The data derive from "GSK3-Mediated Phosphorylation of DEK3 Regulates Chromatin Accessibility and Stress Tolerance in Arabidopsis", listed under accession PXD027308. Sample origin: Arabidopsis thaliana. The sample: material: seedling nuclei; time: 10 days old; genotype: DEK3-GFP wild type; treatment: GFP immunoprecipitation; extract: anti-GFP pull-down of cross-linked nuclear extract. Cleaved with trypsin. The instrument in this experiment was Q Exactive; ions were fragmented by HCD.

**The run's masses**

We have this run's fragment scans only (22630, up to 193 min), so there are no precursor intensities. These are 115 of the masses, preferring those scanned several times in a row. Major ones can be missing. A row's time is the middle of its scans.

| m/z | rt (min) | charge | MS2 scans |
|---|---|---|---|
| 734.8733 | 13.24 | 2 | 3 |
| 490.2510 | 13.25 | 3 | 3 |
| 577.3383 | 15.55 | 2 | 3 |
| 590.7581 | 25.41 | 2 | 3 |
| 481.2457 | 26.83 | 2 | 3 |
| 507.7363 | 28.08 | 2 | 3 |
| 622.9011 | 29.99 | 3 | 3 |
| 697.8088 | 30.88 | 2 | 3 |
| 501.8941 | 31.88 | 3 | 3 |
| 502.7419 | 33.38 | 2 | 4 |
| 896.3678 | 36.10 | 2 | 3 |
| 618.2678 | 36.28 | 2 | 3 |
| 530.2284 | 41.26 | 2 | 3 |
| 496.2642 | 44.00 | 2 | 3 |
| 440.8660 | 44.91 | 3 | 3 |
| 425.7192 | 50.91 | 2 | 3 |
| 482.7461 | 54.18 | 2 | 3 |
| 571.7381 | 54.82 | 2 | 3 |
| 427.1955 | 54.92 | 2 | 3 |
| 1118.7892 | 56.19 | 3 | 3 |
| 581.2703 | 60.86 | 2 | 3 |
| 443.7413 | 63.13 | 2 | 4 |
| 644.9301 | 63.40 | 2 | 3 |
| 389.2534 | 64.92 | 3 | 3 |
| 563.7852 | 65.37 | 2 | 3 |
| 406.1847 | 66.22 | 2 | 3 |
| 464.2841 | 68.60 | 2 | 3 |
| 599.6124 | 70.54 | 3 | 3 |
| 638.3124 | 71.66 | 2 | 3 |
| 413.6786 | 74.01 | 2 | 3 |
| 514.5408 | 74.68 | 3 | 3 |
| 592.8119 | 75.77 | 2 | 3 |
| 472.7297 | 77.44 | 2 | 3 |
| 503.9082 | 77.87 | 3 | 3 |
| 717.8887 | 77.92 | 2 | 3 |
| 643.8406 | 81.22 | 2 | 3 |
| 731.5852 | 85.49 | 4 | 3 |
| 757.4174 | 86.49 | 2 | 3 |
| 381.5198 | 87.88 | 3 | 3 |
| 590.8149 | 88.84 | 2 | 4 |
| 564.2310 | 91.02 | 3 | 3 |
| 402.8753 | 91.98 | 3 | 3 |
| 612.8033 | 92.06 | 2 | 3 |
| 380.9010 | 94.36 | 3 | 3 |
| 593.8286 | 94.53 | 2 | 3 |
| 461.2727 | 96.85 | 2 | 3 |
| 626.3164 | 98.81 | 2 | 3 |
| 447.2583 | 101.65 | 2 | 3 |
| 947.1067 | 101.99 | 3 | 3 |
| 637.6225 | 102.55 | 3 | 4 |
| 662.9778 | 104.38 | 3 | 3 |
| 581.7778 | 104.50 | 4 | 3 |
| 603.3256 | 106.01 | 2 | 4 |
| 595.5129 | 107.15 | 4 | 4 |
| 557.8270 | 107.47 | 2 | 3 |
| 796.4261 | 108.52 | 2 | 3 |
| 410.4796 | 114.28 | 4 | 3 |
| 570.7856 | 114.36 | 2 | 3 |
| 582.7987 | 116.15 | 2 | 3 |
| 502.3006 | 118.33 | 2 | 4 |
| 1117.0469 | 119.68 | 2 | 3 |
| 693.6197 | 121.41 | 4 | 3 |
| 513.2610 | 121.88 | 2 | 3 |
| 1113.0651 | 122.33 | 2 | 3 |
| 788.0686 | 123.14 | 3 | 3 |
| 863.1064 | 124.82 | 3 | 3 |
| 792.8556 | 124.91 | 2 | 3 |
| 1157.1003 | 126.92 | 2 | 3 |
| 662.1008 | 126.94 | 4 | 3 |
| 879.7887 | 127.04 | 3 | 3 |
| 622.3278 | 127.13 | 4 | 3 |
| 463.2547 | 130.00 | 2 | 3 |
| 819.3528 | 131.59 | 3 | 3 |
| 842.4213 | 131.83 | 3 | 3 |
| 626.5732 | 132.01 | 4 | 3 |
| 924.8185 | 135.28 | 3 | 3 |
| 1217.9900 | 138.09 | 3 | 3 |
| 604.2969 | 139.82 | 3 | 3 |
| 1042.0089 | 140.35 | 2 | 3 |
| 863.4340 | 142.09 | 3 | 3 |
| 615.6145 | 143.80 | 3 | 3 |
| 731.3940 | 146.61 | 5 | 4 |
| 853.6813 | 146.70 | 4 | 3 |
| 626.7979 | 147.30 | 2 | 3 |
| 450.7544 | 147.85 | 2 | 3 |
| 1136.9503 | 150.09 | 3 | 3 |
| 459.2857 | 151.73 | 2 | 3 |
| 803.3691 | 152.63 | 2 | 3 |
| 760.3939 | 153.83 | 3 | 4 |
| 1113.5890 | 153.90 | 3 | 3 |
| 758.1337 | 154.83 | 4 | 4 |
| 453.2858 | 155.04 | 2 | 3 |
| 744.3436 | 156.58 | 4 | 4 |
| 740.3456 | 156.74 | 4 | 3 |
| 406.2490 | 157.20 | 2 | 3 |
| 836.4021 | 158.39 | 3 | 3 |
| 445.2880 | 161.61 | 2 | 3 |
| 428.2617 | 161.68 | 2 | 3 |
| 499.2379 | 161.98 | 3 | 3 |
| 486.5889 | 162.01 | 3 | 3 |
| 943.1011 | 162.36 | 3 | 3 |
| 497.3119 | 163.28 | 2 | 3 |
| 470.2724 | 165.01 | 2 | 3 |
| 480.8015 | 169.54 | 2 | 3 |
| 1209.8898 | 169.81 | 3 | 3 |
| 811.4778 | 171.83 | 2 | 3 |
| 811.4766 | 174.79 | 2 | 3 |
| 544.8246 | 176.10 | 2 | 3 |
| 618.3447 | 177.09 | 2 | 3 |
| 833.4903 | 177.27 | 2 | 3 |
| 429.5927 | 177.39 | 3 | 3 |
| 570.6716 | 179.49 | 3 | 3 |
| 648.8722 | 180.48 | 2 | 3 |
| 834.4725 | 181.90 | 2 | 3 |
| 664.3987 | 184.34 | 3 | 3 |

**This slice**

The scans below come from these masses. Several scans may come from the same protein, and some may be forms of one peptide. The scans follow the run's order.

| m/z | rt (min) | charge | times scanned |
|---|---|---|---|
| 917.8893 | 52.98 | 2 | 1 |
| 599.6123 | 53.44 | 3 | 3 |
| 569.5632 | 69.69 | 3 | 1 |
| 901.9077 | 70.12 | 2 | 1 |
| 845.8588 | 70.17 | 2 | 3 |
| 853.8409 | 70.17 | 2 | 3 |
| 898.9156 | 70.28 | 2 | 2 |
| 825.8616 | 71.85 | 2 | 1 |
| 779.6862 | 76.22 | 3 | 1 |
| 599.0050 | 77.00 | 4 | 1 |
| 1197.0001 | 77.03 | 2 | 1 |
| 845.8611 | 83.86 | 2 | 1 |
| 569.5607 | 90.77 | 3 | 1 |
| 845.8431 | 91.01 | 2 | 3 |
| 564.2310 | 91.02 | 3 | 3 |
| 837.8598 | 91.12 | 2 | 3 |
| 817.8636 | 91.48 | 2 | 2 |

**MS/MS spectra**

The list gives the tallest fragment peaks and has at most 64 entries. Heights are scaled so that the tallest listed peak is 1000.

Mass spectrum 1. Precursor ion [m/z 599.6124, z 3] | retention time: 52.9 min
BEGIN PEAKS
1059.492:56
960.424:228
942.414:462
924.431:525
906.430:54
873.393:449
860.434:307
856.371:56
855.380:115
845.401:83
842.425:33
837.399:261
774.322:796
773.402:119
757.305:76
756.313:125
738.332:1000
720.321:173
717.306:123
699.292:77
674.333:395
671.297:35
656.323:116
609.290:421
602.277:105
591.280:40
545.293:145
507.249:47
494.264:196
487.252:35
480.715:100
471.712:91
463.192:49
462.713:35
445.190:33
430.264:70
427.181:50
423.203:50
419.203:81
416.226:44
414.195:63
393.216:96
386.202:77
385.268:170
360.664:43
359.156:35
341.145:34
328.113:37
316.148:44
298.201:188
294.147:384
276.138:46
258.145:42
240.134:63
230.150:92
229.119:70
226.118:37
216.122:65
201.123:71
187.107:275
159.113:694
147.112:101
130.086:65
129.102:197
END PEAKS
Possible identities:
1) KEQTDDGVSVEDTVM[Oxidation]K | 0.99
Marked peaks:
- 129.102: y1-H2O
- 130.086: y1-NH3
- 147.112: y1
- 159.113: VS-CO internal
- 187.107: VS internal
- 201.123: TV internal
- 229.119: VE internal
- 230.150: a2
- 240.134: b2-H2O
- 258.145: b2
- 276.138: y2-H2O
- 294.147: y2
- 316.148: SVE internal
- 359.156: b6^2+
- 360.664: y6-H2O^2+
- 386.202: b3
- 393.216: y3
- 419.203: y7^2+
- 430.264: y4-CH4SO
- 445.190: VEDT internal
- 471.712: b9-H2O^2+
- 480.715: b9^2+
- 487.252: b4
- 494.264: y4
- 545.293: y5-CH4SO
- 591.280: y5-H2O
- 602.277: b5
- 609.290: y5
- 674.333: y6-CH4SO
- 699.292: b6-H2O
- 717.306: b6
- 720.321: y6-H2O
- 738.332: y6
- 756.313: b7-H2O
- 757.305: b7-NH3
- 773.402: y7-CH4SO
- 774.322: b7
- 837.399: y7
- 845.401: a8
- 855.380: b8-H2O
- 856.371: b8-NH3
- 860.434: y8-CH4SO
- 873.393: b8
- 906.430: y8-H2O
- 924.431: y8
- 942.414: b9-H2O
- 960.424: b9
- 1059.492: b10

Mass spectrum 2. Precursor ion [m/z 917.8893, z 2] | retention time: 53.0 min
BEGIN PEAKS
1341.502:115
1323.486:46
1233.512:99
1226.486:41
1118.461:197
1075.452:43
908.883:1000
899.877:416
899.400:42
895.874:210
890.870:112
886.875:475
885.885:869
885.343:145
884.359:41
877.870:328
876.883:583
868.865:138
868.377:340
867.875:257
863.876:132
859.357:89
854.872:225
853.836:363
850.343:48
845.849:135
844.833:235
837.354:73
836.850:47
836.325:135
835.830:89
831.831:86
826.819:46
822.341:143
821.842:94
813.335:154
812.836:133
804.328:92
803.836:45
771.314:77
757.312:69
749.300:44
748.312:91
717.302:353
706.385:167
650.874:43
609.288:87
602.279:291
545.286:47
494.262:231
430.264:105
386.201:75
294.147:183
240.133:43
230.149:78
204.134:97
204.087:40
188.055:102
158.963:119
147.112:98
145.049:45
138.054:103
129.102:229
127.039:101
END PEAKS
Compared with scan 1, the neutral mass is about 37.95 Da heavier. The peaks in common include scan 1's b3, b5, b6, y1, y2, y4 and y5.
Possible identities:
1) KEQTDDGVSVEDTVM[Oxidation]K with a calcium ion in place of two protons (+37.947 Da); the site is not settled | 0.90
Marked peaks:
- 129.102: y1-H2O
- 147.112: y1
- 230.149: a2
- 240.133: b2-H2O
- 294.147: y2
- 386.201: b3
- 430.264: y4-CH4SO
- 494.262: y4
- 602.279: b5
- 609.288: y5
- 717.302: b6
- 771.314: b14^2+
- 821.842: y15-CH4SO^2+
- 822.341: y15-CH4SO^2+ M+1
- 835.830: b15-H2O^2+
- 836.325: b15-NH3^2+
- 844.833: b15^2+
- 853.836: y15^2+
- 885.885: precursor-CH4SO^2+
- 908.883: precursor-H2O^2+
- 1118.461: y10
- 1226.486: b11
- 1323.486: b12-H2O
- 1341.502: b12

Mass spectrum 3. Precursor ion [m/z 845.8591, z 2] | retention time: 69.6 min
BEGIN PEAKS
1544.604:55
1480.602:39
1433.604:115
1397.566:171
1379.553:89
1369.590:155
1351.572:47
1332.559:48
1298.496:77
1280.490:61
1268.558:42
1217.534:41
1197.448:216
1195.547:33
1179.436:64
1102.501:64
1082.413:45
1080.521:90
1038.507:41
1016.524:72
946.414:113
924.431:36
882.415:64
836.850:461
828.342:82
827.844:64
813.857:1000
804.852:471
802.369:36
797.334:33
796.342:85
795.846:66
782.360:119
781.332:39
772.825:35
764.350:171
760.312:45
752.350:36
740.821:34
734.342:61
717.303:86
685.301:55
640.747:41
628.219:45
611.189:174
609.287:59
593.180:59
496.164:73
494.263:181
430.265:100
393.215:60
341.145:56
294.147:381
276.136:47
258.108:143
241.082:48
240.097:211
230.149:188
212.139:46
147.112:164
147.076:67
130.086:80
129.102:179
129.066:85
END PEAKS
Relative to scan 1, this peptide measures about 106.11 Da lighter. Shared peaks include that scan's y1, y2, y3, y4, y5 and y8. Moved by the same mass: scan 1's b5 to 496.164 (b4 here), b6 to 611.189 (b5 here).
Possible identities:
1) EQTDDGVSVEDTVM[Oxidation]K with a sodium ion in place of a proton (+21.982 Da); the site is not settled | 0.90
Marked peaks:
- 129.102: y1-H2O
- 130.086: y1-NH3
- 147.112: y1
- 230.149: y2-CH4SO
- 240.097: b2-H2O
- 241.082: b2-NH3
- 258.108: b2
- 276.136: y2-H2O
- 294.147: y2
- 341.145: b3-H2O
- 393.215: y3
- 430.265: y4-CH4SO
- 494.263: y4
- 496.164: b4
- 593.180: b5-H2O
- 609.287: y5
- 611.189: b5
- 685.301: y13-CH4SO^2+
- 717.303: y13^2+
- 772.825: y14-NH3^2+
- 781.332: y14^2+
- 813.857: precursor-CH4SO^2+
- 836.850: precursor-H2O^2+
- 924.431: y8
- 1016.524: y10-CH4SO
- 1080.521: y10
- 1082.413: b10
- 1179.436: b11-H2O
- 1195.547: y11
- 1197.448: b11
- 1268.558: y12-CH4SO
- 1280.490: b12-H2O
- 1298.496: b12
- 1332.559: y12
- 1379.553: b13-H2O
- 1397.566: b13
- 1433.604: y13
- 1480.602: b14-CH4SO
- 1544.604: b14

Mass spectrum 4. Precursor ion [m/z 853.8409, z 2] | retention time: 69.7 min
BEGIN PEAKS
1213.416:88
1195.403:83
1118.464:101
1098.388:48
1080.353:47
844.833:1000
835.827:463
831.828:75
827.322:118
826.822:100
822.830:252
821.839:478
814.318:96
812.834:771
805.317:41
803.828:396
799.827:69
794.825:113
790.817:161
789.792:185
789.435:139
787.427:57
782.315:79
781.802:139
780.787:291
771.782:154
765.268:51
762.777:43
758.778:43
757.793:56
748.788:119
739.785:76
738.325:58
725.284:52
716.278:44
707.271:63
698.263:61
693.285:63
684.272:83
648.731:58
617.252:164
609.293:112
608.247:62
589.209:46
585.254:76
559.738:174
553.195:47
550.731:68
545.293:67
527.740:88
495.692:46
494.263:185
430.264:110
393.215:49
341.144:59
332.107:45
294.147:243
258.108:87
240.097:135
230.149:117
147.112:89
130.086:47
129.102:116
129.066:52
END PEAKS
Possible identities: unknown

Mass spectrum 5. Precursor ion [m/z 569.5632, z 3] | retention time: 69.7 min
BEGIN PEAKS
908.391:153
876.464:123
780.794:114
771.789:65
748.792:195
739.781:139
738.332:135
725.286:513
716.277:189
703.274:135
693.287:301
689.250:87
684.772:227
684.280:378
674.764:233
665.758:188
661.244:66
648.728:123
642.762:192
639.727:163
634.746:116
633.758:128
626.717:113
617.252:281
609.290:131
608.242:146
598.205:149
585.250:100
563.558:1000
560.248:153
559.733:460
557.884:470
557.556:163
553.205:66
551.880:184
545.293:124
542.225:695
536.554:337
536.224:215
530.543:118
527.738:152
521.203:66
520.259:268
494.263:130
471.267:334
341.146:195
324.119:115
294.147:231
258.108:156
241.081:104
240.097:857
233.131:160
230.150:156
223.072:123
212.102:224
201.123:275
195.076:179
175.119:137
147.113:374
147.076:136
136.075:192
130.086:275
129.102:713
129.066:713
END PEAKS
Relative to scan 2, the neutral mass is about 128.10 Da lighter. The peaks in common include scan 2's y1, y2, y4 and y5. Moved by the same mass: that scan's b3 to 258.108 (b2 here).
Possible identities:
1) EQTDDGVSVEDTVM[Oxidation]K + a calcium ion in place of two protons (+37.947 Da) (site open) | 0.90
Marked peaks:
- 129.102: y1-H2O
- 130.086: y1-NH3
- 147.113: y1
- 230.150: y2-CH4SO
- 240.097: b2-H2O
- 241.081: b2-NH3
- 258.108: b2
- 294.147: y2
- 341.146: b3-H2O
- 494.263: y4
- 527.738: y10-CH4SO^2+
- 545.293: y5-CH4SO
- 559.733: y10^2+
- 563.558: precursor-H2O^3+
- 585.250: y11-CH4SO^2+
- 608.242: y11-H2O^2+
- 609.290: y5
- 617.252: y11^2+
- 642.762: y12-CH4SO^2+
- 665.758: y12-H2O^2+
- 674.764: y12^2+
- 693.287: y13-CH4SO^2+
- 716.277: y13-H2O^2+
- 725.286: y13^2+

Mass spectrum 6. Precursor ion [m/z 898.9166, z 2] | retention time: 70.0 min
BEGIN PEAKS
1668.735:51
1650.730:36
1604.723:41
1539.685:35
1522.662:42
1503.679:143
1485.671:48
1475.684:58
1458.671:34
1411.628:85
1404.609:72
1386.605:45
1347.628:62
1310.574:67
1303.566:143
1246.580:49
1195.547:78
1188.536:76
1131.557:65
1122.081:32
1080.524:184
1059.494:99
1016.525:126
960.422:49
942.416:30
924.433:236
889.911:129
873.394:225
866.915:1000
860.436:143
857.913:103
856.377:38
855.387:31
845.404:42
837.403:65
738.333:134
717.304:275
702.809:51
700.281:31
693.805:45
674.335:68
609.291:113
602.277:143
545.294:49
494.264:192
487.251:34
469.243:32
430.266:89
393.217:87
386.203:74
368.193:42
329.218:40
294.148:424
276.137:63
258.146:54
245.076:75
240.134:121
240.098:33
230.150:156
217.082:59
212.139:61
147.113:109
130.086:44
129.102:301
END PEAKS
Same neutral mass as scan 1, in a different charge state, but 17 min later. Shared peaks include scan 1's y1, y2, y3, y4, y5, y6, y7 and y8.
Possible identities:
1) KEQTDDGVSVEDTVM[Oxidation]K | 0.99
Marked peaks:
- 129.102: y1-H2O
- 130.086: y1-NH3
- 147.113: y1
- 217.082: TD internal
- 230.150: a2
- 240.134: b2-H2O
- 245.076: ED internal
- 258.146: b2
- 276.137: y2-H2O
- 294.148: y2
- 329.218: y3-CH4SO
- 368.193: b3-H2O
- 386.203: b3
- 393.217: y3
- 430.266: y4-CH4SO
- 469.243: b4-H2O
- 487.251: b4
- 494.264: y4
- 545.294: y5-CH4SO
- 602.277: b5
- 609.291: y5
- 674.335: y6-CH4SO
- 693.805: b13-H2O^2+
- 700.281: b6-NH3
- 702.809: b13^2+
- 717.304: b6
- 738.333: y6
- 837.403: y7
- 845.404: a8
- 855.387: b8-H2O
- 860.436: y8-CH4SO
- 866.915: precursor-CH4SO^2+
- 873.394: b8
- 889.911: precursor-H2O^2+
- 924.433: y8
- 942.416: b9-H2O
- 960.422: b9
- 1016.525: y10-CH4SO
- 1059.494: b10
- 1080.524: y10
- 1131.557: y11-CH4SO
- 1188.536: b11
- 1195.547: y11
- 1246.580: y12-CH4SO
- 1303.566: b12
- 1310.574: y12
- 1347.628: y13-CH4SO
- 1386.605: b13-H2O
- 1404.609: b13
- 1411.628: y13
- 1475.684: a14
- 1485.671: b14-H2O
- 1503.679: b14
- 1522.662: y14-NH3
- 1539.685: y14
- 1604.723: y15-CH4SO
- 1668.735: y15

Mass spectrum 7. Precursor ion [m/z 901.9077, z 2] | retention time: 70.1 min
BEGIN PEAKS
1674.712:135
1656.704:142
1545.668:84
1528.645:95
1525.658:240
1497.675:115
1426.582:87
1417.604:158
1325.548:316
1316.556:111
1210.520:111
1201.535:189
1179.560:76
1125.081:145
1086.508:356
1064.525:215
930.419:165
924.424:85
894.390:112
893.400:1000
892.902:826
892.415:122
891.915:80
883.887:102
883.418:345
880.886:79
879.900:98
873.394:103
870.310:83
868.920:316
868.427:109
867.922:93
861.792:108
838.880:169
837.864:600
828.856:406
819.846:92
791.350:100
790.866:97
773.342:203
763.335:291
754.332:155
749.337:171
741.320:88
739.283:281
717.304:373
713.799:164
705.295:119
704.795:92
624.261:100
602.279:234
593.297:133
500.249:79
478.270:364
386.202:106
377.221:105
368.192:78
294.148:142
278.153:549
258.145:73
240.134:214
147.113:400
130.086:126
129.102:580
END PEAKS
Relative to scan 6, this peptide measures about 5.98 Da heavier. Recurring here: scan 6's b2, b3, b5, b6, b8 and y1. Moved by the same mass: scan 6's y8 to 930.419, y10 to 1086.508, y11 to 1201.535, y12 to 1316.556, y13 to 1417.604.
Possible identities:
1) KEQTDDGVSVEDTVMK plus a sodium ion in place of a proton (+21.982 Da), site not determined | 0.90
Marked peaks:
- 129.102: y1-H2O
- 130.086: y1-NH3
- 147.113: y1
- 240.134: b2-H2O
- 258.145: b2
- 278.153: y2
- 368.192: b3-H2O
- 377.221: y3
- 386.202: b3
- 478.270: y4
- 593.297: y5
- 602.279: b5
- 704.795: b13-H2O^2+
- 705.295: b13-NH3^2+
- 713.799: b13^2+
- 717.304: b6
- 754.332: b14-H2O^2+
- 763.335: b14^2+
- 773.342: y14^2+
- 819.846: b15-H2O^2+
- 828.856: b15^2+
- 837.864: y15^2+
- 873.394: b8
- 892.902: precursor-H2O^2+
- 893.400: precursor-NH3^2+
- 930.419: y8
- 1086.508: y10
- 1201.535: y11
- 1210.520: b11
- 1316.556: y12
- 1325.548: b12
- 1417.604: y13
- 1426.582: b13
- 1497.675: a14
- 1525.658: b14
- 1528.645: y14-NH3
- 1545.668: y14
- 1656.704: b15
- 1674.712: y15

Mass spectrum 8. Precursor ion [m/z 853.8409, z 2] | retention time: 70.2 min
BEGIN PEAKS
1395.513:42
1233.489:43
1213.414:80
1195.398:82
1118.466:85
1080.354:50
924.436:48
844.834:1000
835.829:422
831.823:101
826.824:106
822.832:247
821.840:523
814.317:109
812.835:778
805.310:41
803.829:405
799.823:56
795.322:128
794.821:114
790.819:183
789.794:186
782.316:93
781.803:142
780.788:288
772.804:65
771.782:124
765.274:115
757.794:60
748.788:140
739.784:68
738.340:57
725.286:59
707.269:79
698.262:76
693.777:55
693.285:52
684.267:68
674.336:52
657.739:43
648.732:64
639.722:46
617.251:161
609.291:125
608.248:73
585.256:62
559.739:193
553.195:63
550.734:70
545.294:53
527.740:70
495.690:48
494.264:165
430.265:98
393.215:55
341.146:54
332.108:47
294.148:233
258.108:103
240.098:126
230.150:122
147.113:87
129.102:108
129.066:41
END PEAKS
Possible identities: none found

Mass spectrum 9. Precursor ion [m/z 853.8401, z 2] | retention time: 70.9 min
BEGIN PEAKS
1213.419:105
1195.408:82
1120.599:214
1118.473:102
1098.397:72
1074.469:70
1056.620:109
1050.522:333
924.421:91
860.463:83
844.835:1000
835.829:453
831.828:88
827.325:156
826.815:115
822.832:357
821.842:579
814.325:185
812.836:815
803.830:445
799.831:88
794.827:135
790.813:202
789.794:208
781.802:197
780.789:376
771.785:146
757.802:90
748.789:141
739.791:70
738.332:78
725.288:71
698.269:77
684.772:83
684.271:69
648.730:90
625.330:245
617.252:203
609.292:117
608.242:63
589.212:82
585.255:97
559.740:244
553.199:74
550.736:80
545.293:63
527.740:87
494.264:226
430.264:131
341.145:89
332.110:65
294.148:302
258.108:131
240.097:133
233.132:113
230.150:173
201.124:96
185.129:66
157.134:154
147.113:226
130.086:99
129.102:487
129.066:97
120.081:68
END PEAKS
Possible identities: no reliable match

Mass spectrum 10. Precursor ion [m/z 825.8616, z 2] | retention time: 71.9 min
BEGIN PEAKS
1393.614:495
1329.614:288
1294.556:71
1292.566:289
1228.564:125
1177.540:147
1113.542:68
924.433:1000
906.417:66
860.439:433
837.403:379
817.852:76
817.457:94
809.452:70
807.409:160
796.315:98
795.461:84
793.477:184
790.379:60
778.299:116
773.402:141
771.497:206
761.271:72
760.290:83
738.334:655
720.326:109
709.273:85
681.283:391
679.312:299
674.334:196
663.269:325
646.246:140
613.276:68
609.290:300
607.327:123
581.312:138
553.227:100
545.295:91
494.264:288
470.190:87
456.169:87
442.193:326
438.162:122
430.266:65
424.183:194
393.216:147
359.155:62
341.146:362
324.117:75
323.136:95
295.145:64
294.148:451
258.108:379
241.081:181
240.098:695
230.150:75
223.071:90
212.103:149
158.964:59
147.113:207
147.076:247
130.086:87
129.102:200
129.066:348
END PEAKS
Against scan 3, this peptide measures about 40.00 Da lighter. Recurring here: scan 3's b2, y1, y2, y3, y4, y5 and y8. Moved by the same mass: that scan's y12 to 1292.566, y13 to 1393.614.
Possible identities:
1) EQTDD[Dehydrated]GVSVEDTVM[Oxidation]K | 0.70
2) EQTD[Dehydrated]DGVSVEDTVM[Oxidation]K | 0.20
Marked peaks, assuming the first:
- 129.102: y1-H2O
- 130.086: y1-NH3
- 147.113: y1
- 230.150: y2-CH4SO
- 240.098: b2-H2O
- 241.081: b2-NH3
- 258.108: b2
- 294.148: y2
- 341.146: b3-H2O
- 359.155: b3
- 393.216: y3
- 430.266: y4-CH4SO
- 456.169: b4-H2O
- 494.264: y4
- 545.295: y5-CH4SO
- 609.290: y5
- 674.334: y6-CH4SO
- 709.273: b7-H2O
- 720.326: y6-H2O
- 738.334: y6
- 773.402: y7-CH4SO
- 796.315: b8-H2O
- 837.403: y7
- 860.439: y8-CH4SO
- 906.417: y8-H2O
- 924.433: y8
- 1113.542: y11-CH4SO
- 1177.540: y11
- 1228.564: y12-CH4SO
- 1292.566: y12
- 1329.614: y13-CH4SO
- 1393.614: y13

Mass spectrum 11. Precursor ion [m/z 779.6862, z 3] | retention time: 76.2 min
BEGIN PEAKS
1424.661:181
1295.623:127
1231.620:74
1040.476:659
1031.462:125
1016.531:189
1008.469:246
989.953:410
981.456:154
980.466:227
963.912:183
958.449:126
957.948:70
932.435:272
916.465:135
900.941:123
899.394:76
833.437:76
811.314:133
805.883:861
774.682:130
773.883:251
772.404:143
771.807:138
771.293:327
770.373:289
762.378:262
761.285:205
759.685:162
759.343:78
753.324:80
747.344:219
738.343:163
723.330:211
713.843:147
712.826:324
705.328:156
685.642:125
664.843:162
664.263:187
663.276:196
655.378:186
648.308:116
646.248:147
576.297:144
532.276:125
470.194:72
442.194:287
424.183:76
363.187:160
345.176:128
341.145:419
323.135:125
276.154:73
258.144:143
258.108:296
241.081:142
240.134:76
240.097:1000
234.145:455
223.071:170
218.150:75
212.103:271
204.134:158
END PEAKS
Relative to scan 5, this peptide measures about 630.37 Da heavier. The peaks in common include that scan's b2. Moved by the same mass, divided by the ion's charge: scan 5's y11^2+ to 932.435 (y17^2+ here), y12^2+ to 989.953 (y18^2+ here), y13^2+ to 1040.476 (y19^2+ here).
Possible identities:
1) EQTDD[Dehydrated]GVSVEDTVM[Oxidation]KENVESK | 0.80
2) EQTD[Dehydrated]DGVSVEDTVM[Oxidation]KENVESK | 0.05
Marked peaks, assuming the first:
- 234.145: y2
- 240.097: b2-H2O
- 240.134: KE-H2O internal
- 241.081: b2-NH3
- 258.108: b2
- 258.144: KE internal
- 341.145: b3-H2O
- 345.176: y3-H2O
- 363.187: y3
- 576.297: y5
- 648.308: y11^2+
- 705.328: y6
- 712.826: y12^2+
- 762.378: y13^2+
- 773.883: y14-CH4SO^2+
- 805.883: y14^2+
- 833.437: y7
- 932.435: y17^2+
- 957.948: y18-CH4SO^2+
- 958.449: y18-CH4SO^2+ M+1
- 980.466: y8
- 989.953: y18^2+
- 1008.469: y19-CH4SO^2+
- 1031.462: y19-H2O^2+
- 1040.476: y19^2+
- 1231.620: y11-CH4SO
- 1295.623: y11
- 1424.661: y12

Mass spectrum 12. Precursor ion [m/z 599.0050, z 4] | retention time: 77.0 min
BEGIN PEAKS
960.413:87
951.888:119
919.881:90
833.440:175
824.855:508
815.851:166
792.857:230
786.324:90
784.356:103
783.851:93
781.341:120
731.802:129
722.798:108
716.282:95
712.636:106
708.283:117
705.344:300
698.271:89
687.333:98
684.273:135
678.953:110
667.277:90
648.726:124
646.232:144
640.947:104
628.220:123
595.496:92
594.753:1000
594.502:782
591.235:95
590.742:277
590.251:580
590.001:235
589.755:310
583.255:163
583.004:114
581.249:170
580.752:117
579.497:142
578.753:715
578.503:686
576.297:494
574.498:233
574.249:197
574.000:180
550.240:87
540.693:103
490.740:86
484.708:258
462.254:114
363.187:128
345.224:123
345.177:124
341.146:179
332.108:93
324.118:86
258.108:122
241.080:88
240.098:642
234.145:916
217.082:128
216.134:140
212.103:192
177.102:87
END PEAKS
Against scan 5, the neutral mass is about 686.32 Da heavier. Recurring here: scan 5's b2. Moved by the same mass, divided by the ion's charge: scan 5's y1 to 833.440 (y7 here), y11^2+ to 960.413 (y17^2+ here).
Possible identities:
1) EQTDDGVSVEDTVM[Oxidation]KENVESK plus a calcium ion in place of two protons (+37.947 Da), site not determined | 0.90
Marked peaks:
- 216.134: y2-H2O
- 217.082: TD internal
- 234.145: y2
- 240.098: b2-H2O
- 241.080: b2-NH3
- 258.108: b2
- 332.108: TDD internal
- 341.146: b3-H2O
- 345.177: y3-H2O
- 363.187: y3
- 462.254: y4
- 490.740: y8^2+
- 550.240: y14^3+
- 576.297: y5
- 583.004: precursor-CH4SO^4+
- 583.255: precursor-CH4SO^4+ M+1
- 594.502: precursor-H2O^4+
- 594.753: precursor-NH3^4+
- 628.220: b6-H2O
- 646.232: b6
- 667.277: y11^2+
- 678.953: y18^3+
- 687.333: y6-H2O
- 705.344: y6
- 712.636: y19^3+
- 722.798: y12-H2O^2+
- 731.802: y12^2+
- 781.341: y13^2+
- 792.857: y14-CH4SO^2+
- 815.851: y14-H2O^2+
- 824.855: y14^2+
- 833.440: y7
- 960.413: y17^2+

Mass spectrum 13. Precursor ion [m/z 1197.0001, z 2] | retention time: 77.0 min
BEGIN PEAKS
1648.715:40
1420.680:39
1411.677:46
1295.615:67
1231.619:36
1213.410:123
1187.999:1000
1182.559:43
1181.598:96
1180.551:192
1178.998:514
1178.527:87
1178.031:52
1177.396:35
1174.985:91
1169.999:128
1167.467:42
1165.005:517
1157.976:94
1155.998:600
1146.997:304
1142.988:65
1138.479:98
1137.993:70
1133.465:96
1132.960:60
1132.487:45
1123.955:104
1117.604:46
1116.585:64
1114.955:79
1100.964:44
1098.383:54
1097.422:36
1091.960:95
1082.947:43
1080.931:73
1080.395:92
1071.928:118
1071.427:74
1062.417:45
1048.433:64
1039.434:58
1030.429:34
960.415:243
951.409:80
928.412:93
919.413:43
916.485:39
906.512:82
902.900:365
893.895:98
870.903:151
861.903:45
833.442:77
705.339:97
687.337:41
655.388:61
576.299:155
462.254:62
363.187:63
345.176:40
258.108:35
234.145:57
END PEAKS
The same neutral mass as scan 12, at another charge and at about the same time. A modification may sit on another residue here, which would move the fragments between the two sites. Shared peaks include scan 12's b2, y2, y3, y4, y5, y6, y7 and y17^2+.
Possible identities:
1) EQTDDGVSVEDTVM[Oxidation]KENVESK and a calcium ion in place of two protons (+37.947 Da), position not fixed by the fragments | 0.90
Marked peaks:
- 234.145: y2
- 258.108: b2
- 345.176: y3-H2O
- 363.187: y3
- 462.254: y4
- 576.299: y5
- 687.337: y6-H2O
- 705.339: y6
- 833.442: y7
- 870.903: y16-CH4SO^2+
- 893.895: y16-H2O^2+
- 902.900: y16^2+
- 928.412: y17-CH4SO^2+
- 951.409: y17-H2O^2+
- 960.415: y17^2+
- 1071.427: b19-H2O^2+
- 1071.928: b19-NH3^2+
- 1098.383: b10
- 1114.955: b20-H2O^2+
- 1116.585: y10-CH4SO
- 1123.955: b20^2+
- 1132.487: y20^2+
- 1165.005: precursor-CH4SO^2+
- 1187.999: precursor-H2O^2+
- 1213.410: b11
- 1231.619: y11-CH4SO
- 1295.615: y11
- 1648.715: y14

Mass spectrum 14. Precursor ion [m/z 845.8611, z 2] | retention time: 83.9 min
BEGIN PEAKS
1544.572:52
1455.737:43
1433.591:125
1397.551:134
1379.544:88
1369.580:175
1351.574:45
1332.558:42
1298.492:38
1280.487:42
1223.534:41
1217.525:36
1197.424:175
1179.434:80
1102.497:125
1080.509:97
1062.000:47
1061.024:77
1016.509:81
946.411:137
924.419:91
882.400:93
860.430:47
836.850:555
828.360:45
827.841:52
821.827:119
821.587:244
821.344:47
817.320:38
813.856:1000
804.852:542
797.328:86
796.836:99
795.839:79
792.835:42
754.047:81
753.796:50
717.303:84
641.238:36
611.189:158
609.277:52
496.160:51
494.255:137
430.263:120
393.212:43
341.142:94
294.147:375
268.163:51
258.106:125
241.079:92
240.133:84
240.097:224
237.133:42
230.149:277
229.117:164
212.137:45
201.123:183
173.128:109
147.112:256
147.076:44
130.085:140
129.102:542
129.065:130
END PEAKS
The same precursor as scan 3, but 14 min later. A modification may sit on another residue here, which would move the fragments between the two sites. Recurring here: that scan's b14, y1, y2, y3, y4, y12, y13 and y13^2+.
Possible identities:
1) EQTDDGVSVEDTVM[Oxidation]K, carrying a sodium ion in place of a proton (+21.982 Da) at an undetermined site | 0.90
Marked peaks:
- 129.102: y1-H2O
- 130.085: y1-NH3
- 147.112: y1
- 230.149: y2-CH4SO
- 240.097: b2-H2O
- 241.079: b2-NH3
- 258.106: b2
- 294.147: y2
- 341.142: b3-H2O
- 393.212: y3
- 430.263: y4-CH4SO
- 494.255: y4
- 717.303: y13^2+
- 813.856: precursor-CH4SO^2+
- 836.850: precursor-H2O^2+
- 946.411: y8
- 1102.497: y10
- 1179.434: b11-H2O
- 1217.525: y11
- 1280.487: b12-H2O
- 1298.492: b12
- 1332.558: y12
- 1379.544: b13-H2O
- 1397.551: b13
- 1433.591: y13
- 1544.572: b14

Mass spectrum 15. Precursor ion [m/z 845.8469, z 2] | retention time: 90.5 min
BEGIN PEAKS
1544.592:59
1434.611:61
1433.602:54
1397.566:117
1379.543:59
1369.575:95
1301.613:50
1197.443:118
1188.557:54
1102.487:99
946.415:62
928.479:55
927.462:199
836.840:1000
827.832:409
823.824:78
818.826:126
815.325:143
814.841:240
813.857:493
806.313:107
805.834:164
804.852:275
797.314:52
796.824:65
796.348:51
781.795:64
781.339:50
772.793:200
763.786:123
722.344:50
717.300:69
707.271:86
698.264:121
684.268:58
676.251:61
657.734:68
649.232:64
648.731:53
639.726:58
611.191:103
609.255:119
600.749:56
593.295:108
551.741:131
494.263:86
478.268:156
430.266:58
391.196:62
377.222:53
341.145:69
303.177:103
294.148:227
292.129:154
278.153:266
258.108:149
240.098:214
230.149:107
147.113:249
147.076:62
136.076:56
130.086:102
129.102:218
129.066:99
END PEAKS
Possible identities: unidentified

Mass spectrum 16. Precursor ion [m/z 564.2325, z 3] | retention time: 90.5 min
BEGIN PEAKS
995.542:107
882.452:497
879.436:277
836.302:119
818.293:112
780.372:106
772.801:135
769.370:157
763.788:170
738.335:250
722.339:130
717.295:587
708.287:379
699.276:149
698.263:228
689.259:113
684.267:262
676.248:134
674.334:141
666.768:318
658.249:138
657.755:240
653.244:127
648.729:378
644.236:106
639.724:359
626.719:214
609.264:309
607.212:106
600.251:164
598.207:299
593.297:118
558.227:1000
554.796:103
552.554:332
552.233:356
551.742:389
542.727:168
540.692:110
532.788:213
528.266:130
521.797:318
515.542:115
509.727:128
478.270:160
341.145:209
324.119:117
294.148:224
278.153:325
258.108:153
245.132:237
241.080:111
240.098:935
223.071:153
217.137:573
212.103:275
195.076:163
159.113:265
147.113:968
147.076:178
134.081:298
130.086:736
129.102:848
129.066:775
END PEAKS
Compared with scan 5, the neutral mass is about 15.99 Da lighter. The peaks in common include scan 5's b2 and y1. Shifted by that mass, divided by the ion's charge: that scan's y2 to 278.153, y4 to 478.270, y5 to 593.297, y12^2+ to 666.768, y13^2+ to 717.295.
Possible identities:
1) EQTDDGVSVEDTVMK with a calcium ion in place of two protons (+37.947 Da) (unlocalised) | 0.90
Marked peaks:
- 129.102: y1-H2O
- 130.086: y1-NH3
- 147.113: y1
- 240.098: b2-H2O
- 241.080: b2-NH3
- 258.108: b2
- 278.153: y2
- 341.145: b3-H2O
- 478.270: y4
- 558.227: precursor-H2O^3+
- 593.297: y5
- 600.251: y11-H2O^2+
- 658.249: y12-NH3^2+
- 666.768: y12^2+
- 708.287: y13-H2O^2+
- 717.295: y13^2+
- 722.339: y6
- 772.801: y14-NH3^2+

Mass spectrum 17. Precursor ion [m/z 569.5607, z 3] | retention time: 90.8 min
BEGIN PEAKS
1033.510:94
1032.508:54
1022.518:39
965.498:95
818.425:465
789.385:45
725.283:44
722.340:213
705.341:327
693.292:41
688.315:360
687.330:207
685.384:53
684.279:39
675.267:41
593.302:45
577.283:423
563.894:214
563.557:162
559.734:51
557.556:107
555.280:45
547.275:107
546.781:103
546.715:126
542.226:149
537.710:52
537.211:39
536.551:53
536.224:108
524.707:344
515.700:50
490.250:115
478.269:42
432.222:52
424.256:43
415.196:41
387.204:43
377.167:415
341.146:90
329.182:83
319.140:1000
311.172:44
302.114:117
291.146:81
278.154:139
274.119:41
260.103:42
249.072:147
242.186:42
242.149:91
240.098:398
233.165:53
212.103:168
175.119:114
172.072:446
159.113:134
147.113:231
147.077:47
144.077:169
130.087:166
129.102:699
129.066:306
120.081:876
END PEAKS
Possible identities:
1) EQTDDGVSVEDTVM[Oxidation]K with a calcium ion in place of two protons (+37.947 Da) (unlocalised) | 0.30
Marked peaks:
- 129.102: y1-H2O
- 130.087: y1-NH3
- 147.113: y1
- 240.098: b2-H2O
- 341.146: b3-H2O
- 559.734: y10^2+
- 563.557: precursor-H2O^3+
- 563.894: precursor-NH3^3+
- 693.292: y13-CH4SO^2+
- 725.283: y13^2+

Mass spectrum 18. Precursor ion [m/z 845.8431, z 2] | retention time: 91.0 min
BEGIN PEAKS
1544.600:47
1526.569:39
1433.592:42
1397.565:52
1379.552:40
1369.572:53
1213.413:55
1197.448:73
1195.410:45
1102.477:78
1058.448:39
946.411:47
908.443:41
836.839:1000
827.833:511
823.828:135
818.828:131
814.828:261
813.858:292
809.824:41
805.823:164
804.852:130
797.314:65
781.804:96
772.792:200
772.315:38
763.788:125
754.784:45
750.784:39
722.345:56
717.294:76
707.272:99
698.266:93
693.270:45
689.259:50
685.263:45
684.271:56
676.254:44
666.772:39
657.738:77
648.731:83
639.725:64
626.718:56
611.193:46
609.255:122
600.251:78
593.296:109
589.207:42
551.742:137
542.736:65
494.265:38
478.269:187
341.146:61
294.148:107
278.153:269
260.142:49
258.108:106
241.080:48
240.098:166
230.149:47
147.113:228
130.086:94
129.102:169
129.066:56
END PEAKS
Same neutral mass and time as scan 16, whose b2, y2, y4, y5, y6, y12^2+ and y13^2+ are here too. So it is probably the same peptide, although on its own this scan gives no match.
Possible identities: no reliable match

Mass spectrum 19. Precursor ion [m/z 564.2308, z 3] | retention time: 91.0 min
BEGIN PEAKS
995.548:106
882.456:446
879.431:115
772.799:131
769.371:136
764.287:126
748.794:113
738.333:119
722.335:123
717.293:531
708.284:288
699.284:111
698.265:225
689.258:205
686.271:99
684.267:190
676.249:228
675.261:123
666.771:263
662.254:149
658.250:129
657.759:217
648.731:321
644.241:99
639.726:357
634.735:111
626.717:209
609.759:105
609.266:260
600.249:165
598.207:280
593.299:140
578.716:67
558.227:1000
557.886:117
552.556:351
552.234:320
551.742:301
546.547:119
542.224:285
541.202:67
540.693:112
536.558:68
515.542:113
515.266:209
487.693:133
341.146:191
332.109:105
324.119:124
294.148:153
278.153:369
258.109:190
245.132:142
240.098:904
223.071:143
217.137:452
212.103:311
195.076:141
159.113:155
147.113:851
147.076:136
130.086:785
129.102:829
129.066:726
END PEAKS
The same precursor as scan 16. Shared peaks include scan 16's b2, y1, y2, y5, y6, y12^2+ and y13^2+.
Possible identities:
1) EQTDDGVSVEDTVMK with a calcium ion in place of two protons (+37.947 Da) (unlocalised) | 0.90
Marked peaks:
- 129.102: y1-H2O
- 130.086: y1-NH3
- 147.113: y1
- 240.098: b2-H2O
- 258.109: b2
- 278.153: y2
- 341.146: b3-H2O
- 558.227: precursor-H2O^3+
- 593.299: y5
- 600.249: y11-H2O^2+
- 657.759: y12-H2O^2+
- 658.250: y12-NH3^2+
- 666.771: y12^2+
- 708.284: y13-H2O^2+
- 717.293: y13^2+
- 722.335: y6

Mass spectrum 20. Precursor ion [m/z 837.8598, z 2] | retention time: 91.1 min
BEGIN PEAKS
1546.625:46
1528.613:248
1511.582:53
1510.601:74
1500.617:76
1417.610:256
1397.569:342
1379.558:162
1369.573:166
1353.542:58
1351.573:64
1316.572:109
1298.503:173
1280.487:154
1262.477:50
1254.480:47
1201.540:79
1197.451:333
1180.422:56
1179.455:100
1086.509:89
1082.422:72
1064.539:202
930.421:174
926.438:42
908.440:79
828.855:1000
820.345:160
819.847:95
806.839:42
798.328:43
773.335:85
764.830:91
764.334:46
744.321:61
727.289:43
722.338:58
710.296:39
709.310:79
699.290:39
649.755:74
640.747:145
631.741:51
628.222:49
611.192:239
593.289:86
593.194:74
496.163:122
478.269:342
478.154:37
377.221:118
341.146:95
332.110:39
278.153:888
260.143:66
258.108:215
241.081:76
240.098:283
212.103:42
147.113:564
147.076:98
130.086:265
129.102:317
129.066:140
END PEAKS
Relative to scan 3, this peptide measures about 16.00 Da lighter. The peaks in common include scan 3's b2, b4, b5, b10, b11, b12, b13 and y1. Shifted by that mass: that scan's b14 to 1528.613, y2 to 278.153, y3 to 377.221, y4 to 478.269, y8 to 908.440.
Possible identities:
1) EQTDDGVSVEDTVMK with a sodium ion in place of a proton (+21.982 Da); the site is not settled | 0.90
Marked peaks:
- 129.102: y1-H2O
- 130.086: y1-NH3
- 147.113: y1
- 240.098: b2-H2O
- 241.081: b2-NH3
- 258.108: b2
- 260.143: y2-H2O
- 278.153: y2
- 341.146: b3-H2O
- 377.221: y3
- 478.154: b4-H2O
- 478.269: y4
- 496.163: b4
- 611.192: b5
- 709.310: y13^2+
- 722.338: y6
- 764.334: y14-H2O^2+
- 764.830: y14-NH3^2+
- 773.335: y14^2+
- 828.855: precursor-H2O^2+
- 908.440: y8
- 1082.422: b10
- 1180.422: b11-NH3
- 1197.451: b11
- 1280.487: b12-H2O
- 1298.503: b12
- 1316.572: y12
- 1369.573: a13
- 1379.558: b13-H2O
- 1397.569: b13
- 1417.610: y13
- 1500.617: a14
- 1510.601: b14-H2O
- 1511.582: b14-NH3
- 1528.613: b14

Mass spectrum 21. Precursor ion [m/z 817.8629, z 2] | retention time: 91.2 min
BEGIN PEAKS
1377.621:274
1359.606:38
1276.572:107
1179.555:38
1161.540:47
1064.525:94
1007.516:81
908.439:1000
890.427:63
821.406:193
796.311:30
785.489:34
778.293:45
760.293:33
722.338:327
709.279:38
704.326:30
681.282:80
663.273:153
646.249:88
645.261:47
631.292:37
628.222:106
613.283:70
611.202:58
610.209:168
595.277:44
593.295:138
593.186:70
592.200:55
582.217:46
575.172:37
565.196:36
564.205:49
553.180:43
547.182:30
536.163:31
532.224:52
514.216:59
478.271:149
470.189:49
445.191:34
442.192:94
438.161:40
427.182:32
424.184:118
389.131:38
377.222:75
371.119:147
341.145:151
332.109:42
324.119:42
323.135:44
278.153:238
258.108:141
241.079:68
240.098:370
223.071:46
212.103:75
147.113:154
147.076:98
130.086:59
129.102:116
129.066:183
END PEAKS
Relative to scan 20, the neutral mass is about 39.99 Da lighter. Recurring here: that scan's b2, y1, y2, y3, y4, y6 and y8. Moved by the same mass: scan 20's y13 to 1377.621.
Possible identities:
1) EQT[Dehydrated]DDGVSVEDTVMK | 0.55
2) EQTD[Dehydrated]DGVSVEDTVMK | 0.30
Marked peaks, assuming the first:
- 129.102: y1-H2O
- 130.086: y1-NH3
- 147.113: y1
- 212.103: QT[Dehydrated] internal
- 240.098: b2-H2O
- 241.079: b2-NH3
- 258.108: b2
- 278.153: y2
- 323.135: b3-H2O
- 324.119: b3-NH3
- 341.145: b3
- 371.119: T[Dehydrated]DDG internal
- 377.222: y3
- 438.161: b4-H2O
- 445.191: VEDT internal
- 478.271: y4
- 593.295: y5
- 610.209: b6-H2O
- 628.222: b6
- 704.326: y6-H2O
- 709.279: b7-H2O
- 722.338: y6
- 796.311: b8-H2O
- 821.406: y7
- 890.427: y8-H2O
- 908.439: y8
- 1007.516: y9
- 1064.525: y10
- 1161.540: y11-H2O
- 1179.555: y11
- 1276.572: y12-H2O
- 1359.606: y13-H2O
- 1377.621: y13

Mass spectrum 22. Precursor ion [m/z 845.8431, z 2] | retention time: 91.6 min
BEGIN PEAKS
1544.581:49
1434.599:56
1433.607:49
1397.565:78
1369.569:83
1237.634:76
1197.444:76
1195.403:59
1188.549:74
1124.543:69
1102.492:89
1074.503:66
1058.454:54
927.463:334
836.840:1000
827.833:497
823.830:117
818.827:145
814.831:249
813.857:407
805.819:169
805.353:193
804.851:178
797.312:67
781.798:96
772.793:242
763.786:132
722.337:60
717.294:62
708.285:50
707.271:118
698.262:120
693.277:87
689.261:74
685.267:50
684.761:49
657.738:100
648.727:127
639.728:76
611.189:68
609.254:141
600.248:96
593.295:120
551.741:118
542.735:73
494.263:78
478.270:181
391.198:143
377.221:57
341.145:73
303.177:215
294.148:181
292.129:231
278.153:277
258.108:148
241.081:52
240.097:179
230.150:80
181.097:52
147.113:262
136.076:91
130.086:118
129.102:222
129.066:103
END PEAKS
Same neutral mass and time as scan 19, whose b2, y2, y5, y6 and y13^2+ are here too. So this is probably the same peptide, although on its own this scan gives no match.
Possible identities: unassigned

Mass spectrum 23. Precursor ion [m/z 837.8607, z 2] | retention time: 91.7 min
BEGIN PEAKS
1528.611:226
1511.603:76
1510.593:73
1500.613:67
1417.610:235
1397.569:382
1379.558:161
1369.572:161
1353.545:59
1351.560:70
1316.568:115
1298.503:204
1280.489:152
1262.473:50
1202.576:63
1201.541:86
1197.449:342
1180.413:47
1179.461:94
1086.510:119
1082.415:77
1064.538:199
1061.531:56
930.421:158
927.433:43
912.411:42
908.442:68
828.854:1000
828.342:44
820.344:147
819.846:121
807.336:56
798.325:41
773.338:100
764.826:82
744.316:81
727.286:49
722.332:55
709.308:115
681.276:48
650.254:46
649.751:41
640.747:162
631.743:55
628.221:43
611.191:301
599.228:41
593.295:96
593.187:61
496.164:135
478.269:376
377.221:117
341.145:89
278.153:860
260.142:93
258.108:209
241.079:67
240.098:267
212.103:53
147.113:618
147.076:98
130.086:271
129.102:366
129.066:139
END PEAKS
Same precursor as scan 20. A modification may sit on another residue here, which would move the fragments between the two sites. Shared peaks include that scan's y1, y2, y3, y4, y12, y13, y13^2+ and y14^2+.
Possible identities:
1) EQTDDGVSVEDTVMK and a sodium ion in place of a proton (+21.982 Da), position not fixed by the fragments | 0.90
Marked peaks:
- 129.102: y1-H2O
- 130.086: y1-NH3
- 147.113: y1
- 240.098: b2-H2O
- 241.079: b2-NH3
- 258.108: b2
- 260.142: y2-H2O
- 278.153: y2
- 341.145: b3-H2O
- 377.221: y3
- 478.269: y4
- 593.295: y5
- 628.221: b6-H2O
- 709.308: y13^2+
- 727.286: b7-H2O
- 744.316: y6
- 764.826: y14-NH3^2+
- 773.338: y14^2+
- 828.854: precursor-H2O^2+
- 912.411: y8-H2O
- 930.421: y8
- 1082.415: b10
- 1086.510: y10
- 1180.413: b11-NH3
- 1197.449: b11
- 1201.541: y11
- 1280.489: b12-H2O
- 1298.503: b12
- 1316.568: y12
- 1369.572: a13
- 1379.558: b13-H2O
- 1397.569: b13
- 1417.610: y13
- 1500.613: a14
- 1510.593: b14-H2O
- 1511.603: b14-H2O M+1
- 1528.611: b14

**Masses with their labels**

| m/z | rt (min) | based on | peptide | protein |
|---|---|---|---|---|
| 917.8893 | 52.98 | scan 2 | KEQTDDGVSVEDTVM[Oxidation]K, carrying a calcium ion in place of two protons (+37.947 Da) at an undetermined site | DEK3 |
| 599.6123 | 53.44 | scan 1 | KEQTDDGVSVEDTVM[Oxidation]K | DEK3 |
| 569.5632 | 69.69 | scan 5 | EQTDDGVSVEDTVM[Oxidation]K + a calcium ion in place of two protons (+37.947 Da) (site open) | DEK3 |
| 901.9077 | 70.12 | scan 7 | KEQTDDGVSVEDTVMK with a sodium ion in place of a proton (+21.982 Da) (unlocalised) | DEK3 |
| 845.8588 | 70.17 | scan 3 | EQTDDGVSVEDTVM[Oxidation]K, carrying a sodium ion in place of a proton (+21.982 Da) at an undetermined site | DEK3 |
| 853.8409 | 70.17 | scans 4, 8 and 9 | not assigned | - |
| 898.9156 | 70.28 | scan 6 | KEQTDDGVSVEDTVM[Oxidation]K | DEK3 |
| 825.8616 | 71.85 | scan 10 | EQTDD[Dehydrated]GVSVEDTVM[Oxidation]K (site uncertain) | DEK3 |
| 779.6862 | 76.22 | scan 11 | EQTDD[Dehydrated]GVSVEDTVM[Oxidation]KENVESK (site uncertain) | DEK3 |
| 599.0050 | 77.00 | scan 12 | EQTDDGVSVEDTVM[Oxidation]KENVESK + a calcium ion in place of two protons (+37.947 Da) (site open) | DEK3 |
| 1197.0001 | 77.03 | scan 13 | EQTDDGVSVEDTVM[Oxidation]KENVESK + a calcium ion in place of two protons (+37.947 Da) (site open) | DEK3 |
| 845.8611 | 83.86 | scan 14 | EQTDDGVSVEDTVM[Oxidation]K, carrying a sodium ion in place of a proton (+21.982 Da) at an undetermined site | DEK3 |
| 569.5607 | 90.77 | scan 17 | EQTDDGVSVEDTVM[Oxidation]K with a calcium ion in place of two protons (+37.947 Da); the site is not settled (only a guess) | DEK3, if the peptide is right |
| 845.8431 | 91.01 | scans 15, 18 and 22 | not assigned | - |
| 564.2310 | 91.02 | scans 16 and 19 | EQTDDGVSVEDTVMK with a calcium ion in place of two protons (+37.947 Da); the site is not settled | DEK3 |
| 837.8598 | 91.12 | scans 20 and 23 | EQTDDGVSVEDTVMK and a sodium ion in place of a proton (+21.982 Da), position not fixed by the fragments | DEK3 |
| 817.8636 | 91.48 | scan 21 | EQT[Dehydrated]DDGVSVEDTVMK (site uncertain) | DEK3 |

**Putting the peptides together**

- Scans 1, 2, 3, 5, 6, 7, 10, 11, 12, 13, 14, 16, 19, 20, 21 and 23: 3 peptides of DEK domain-containing chromatin-associated protein 3 (DEK3, Q9SUA1). These scans cover residues 112-133 of its 763 residues. Scan 17 may belong here too.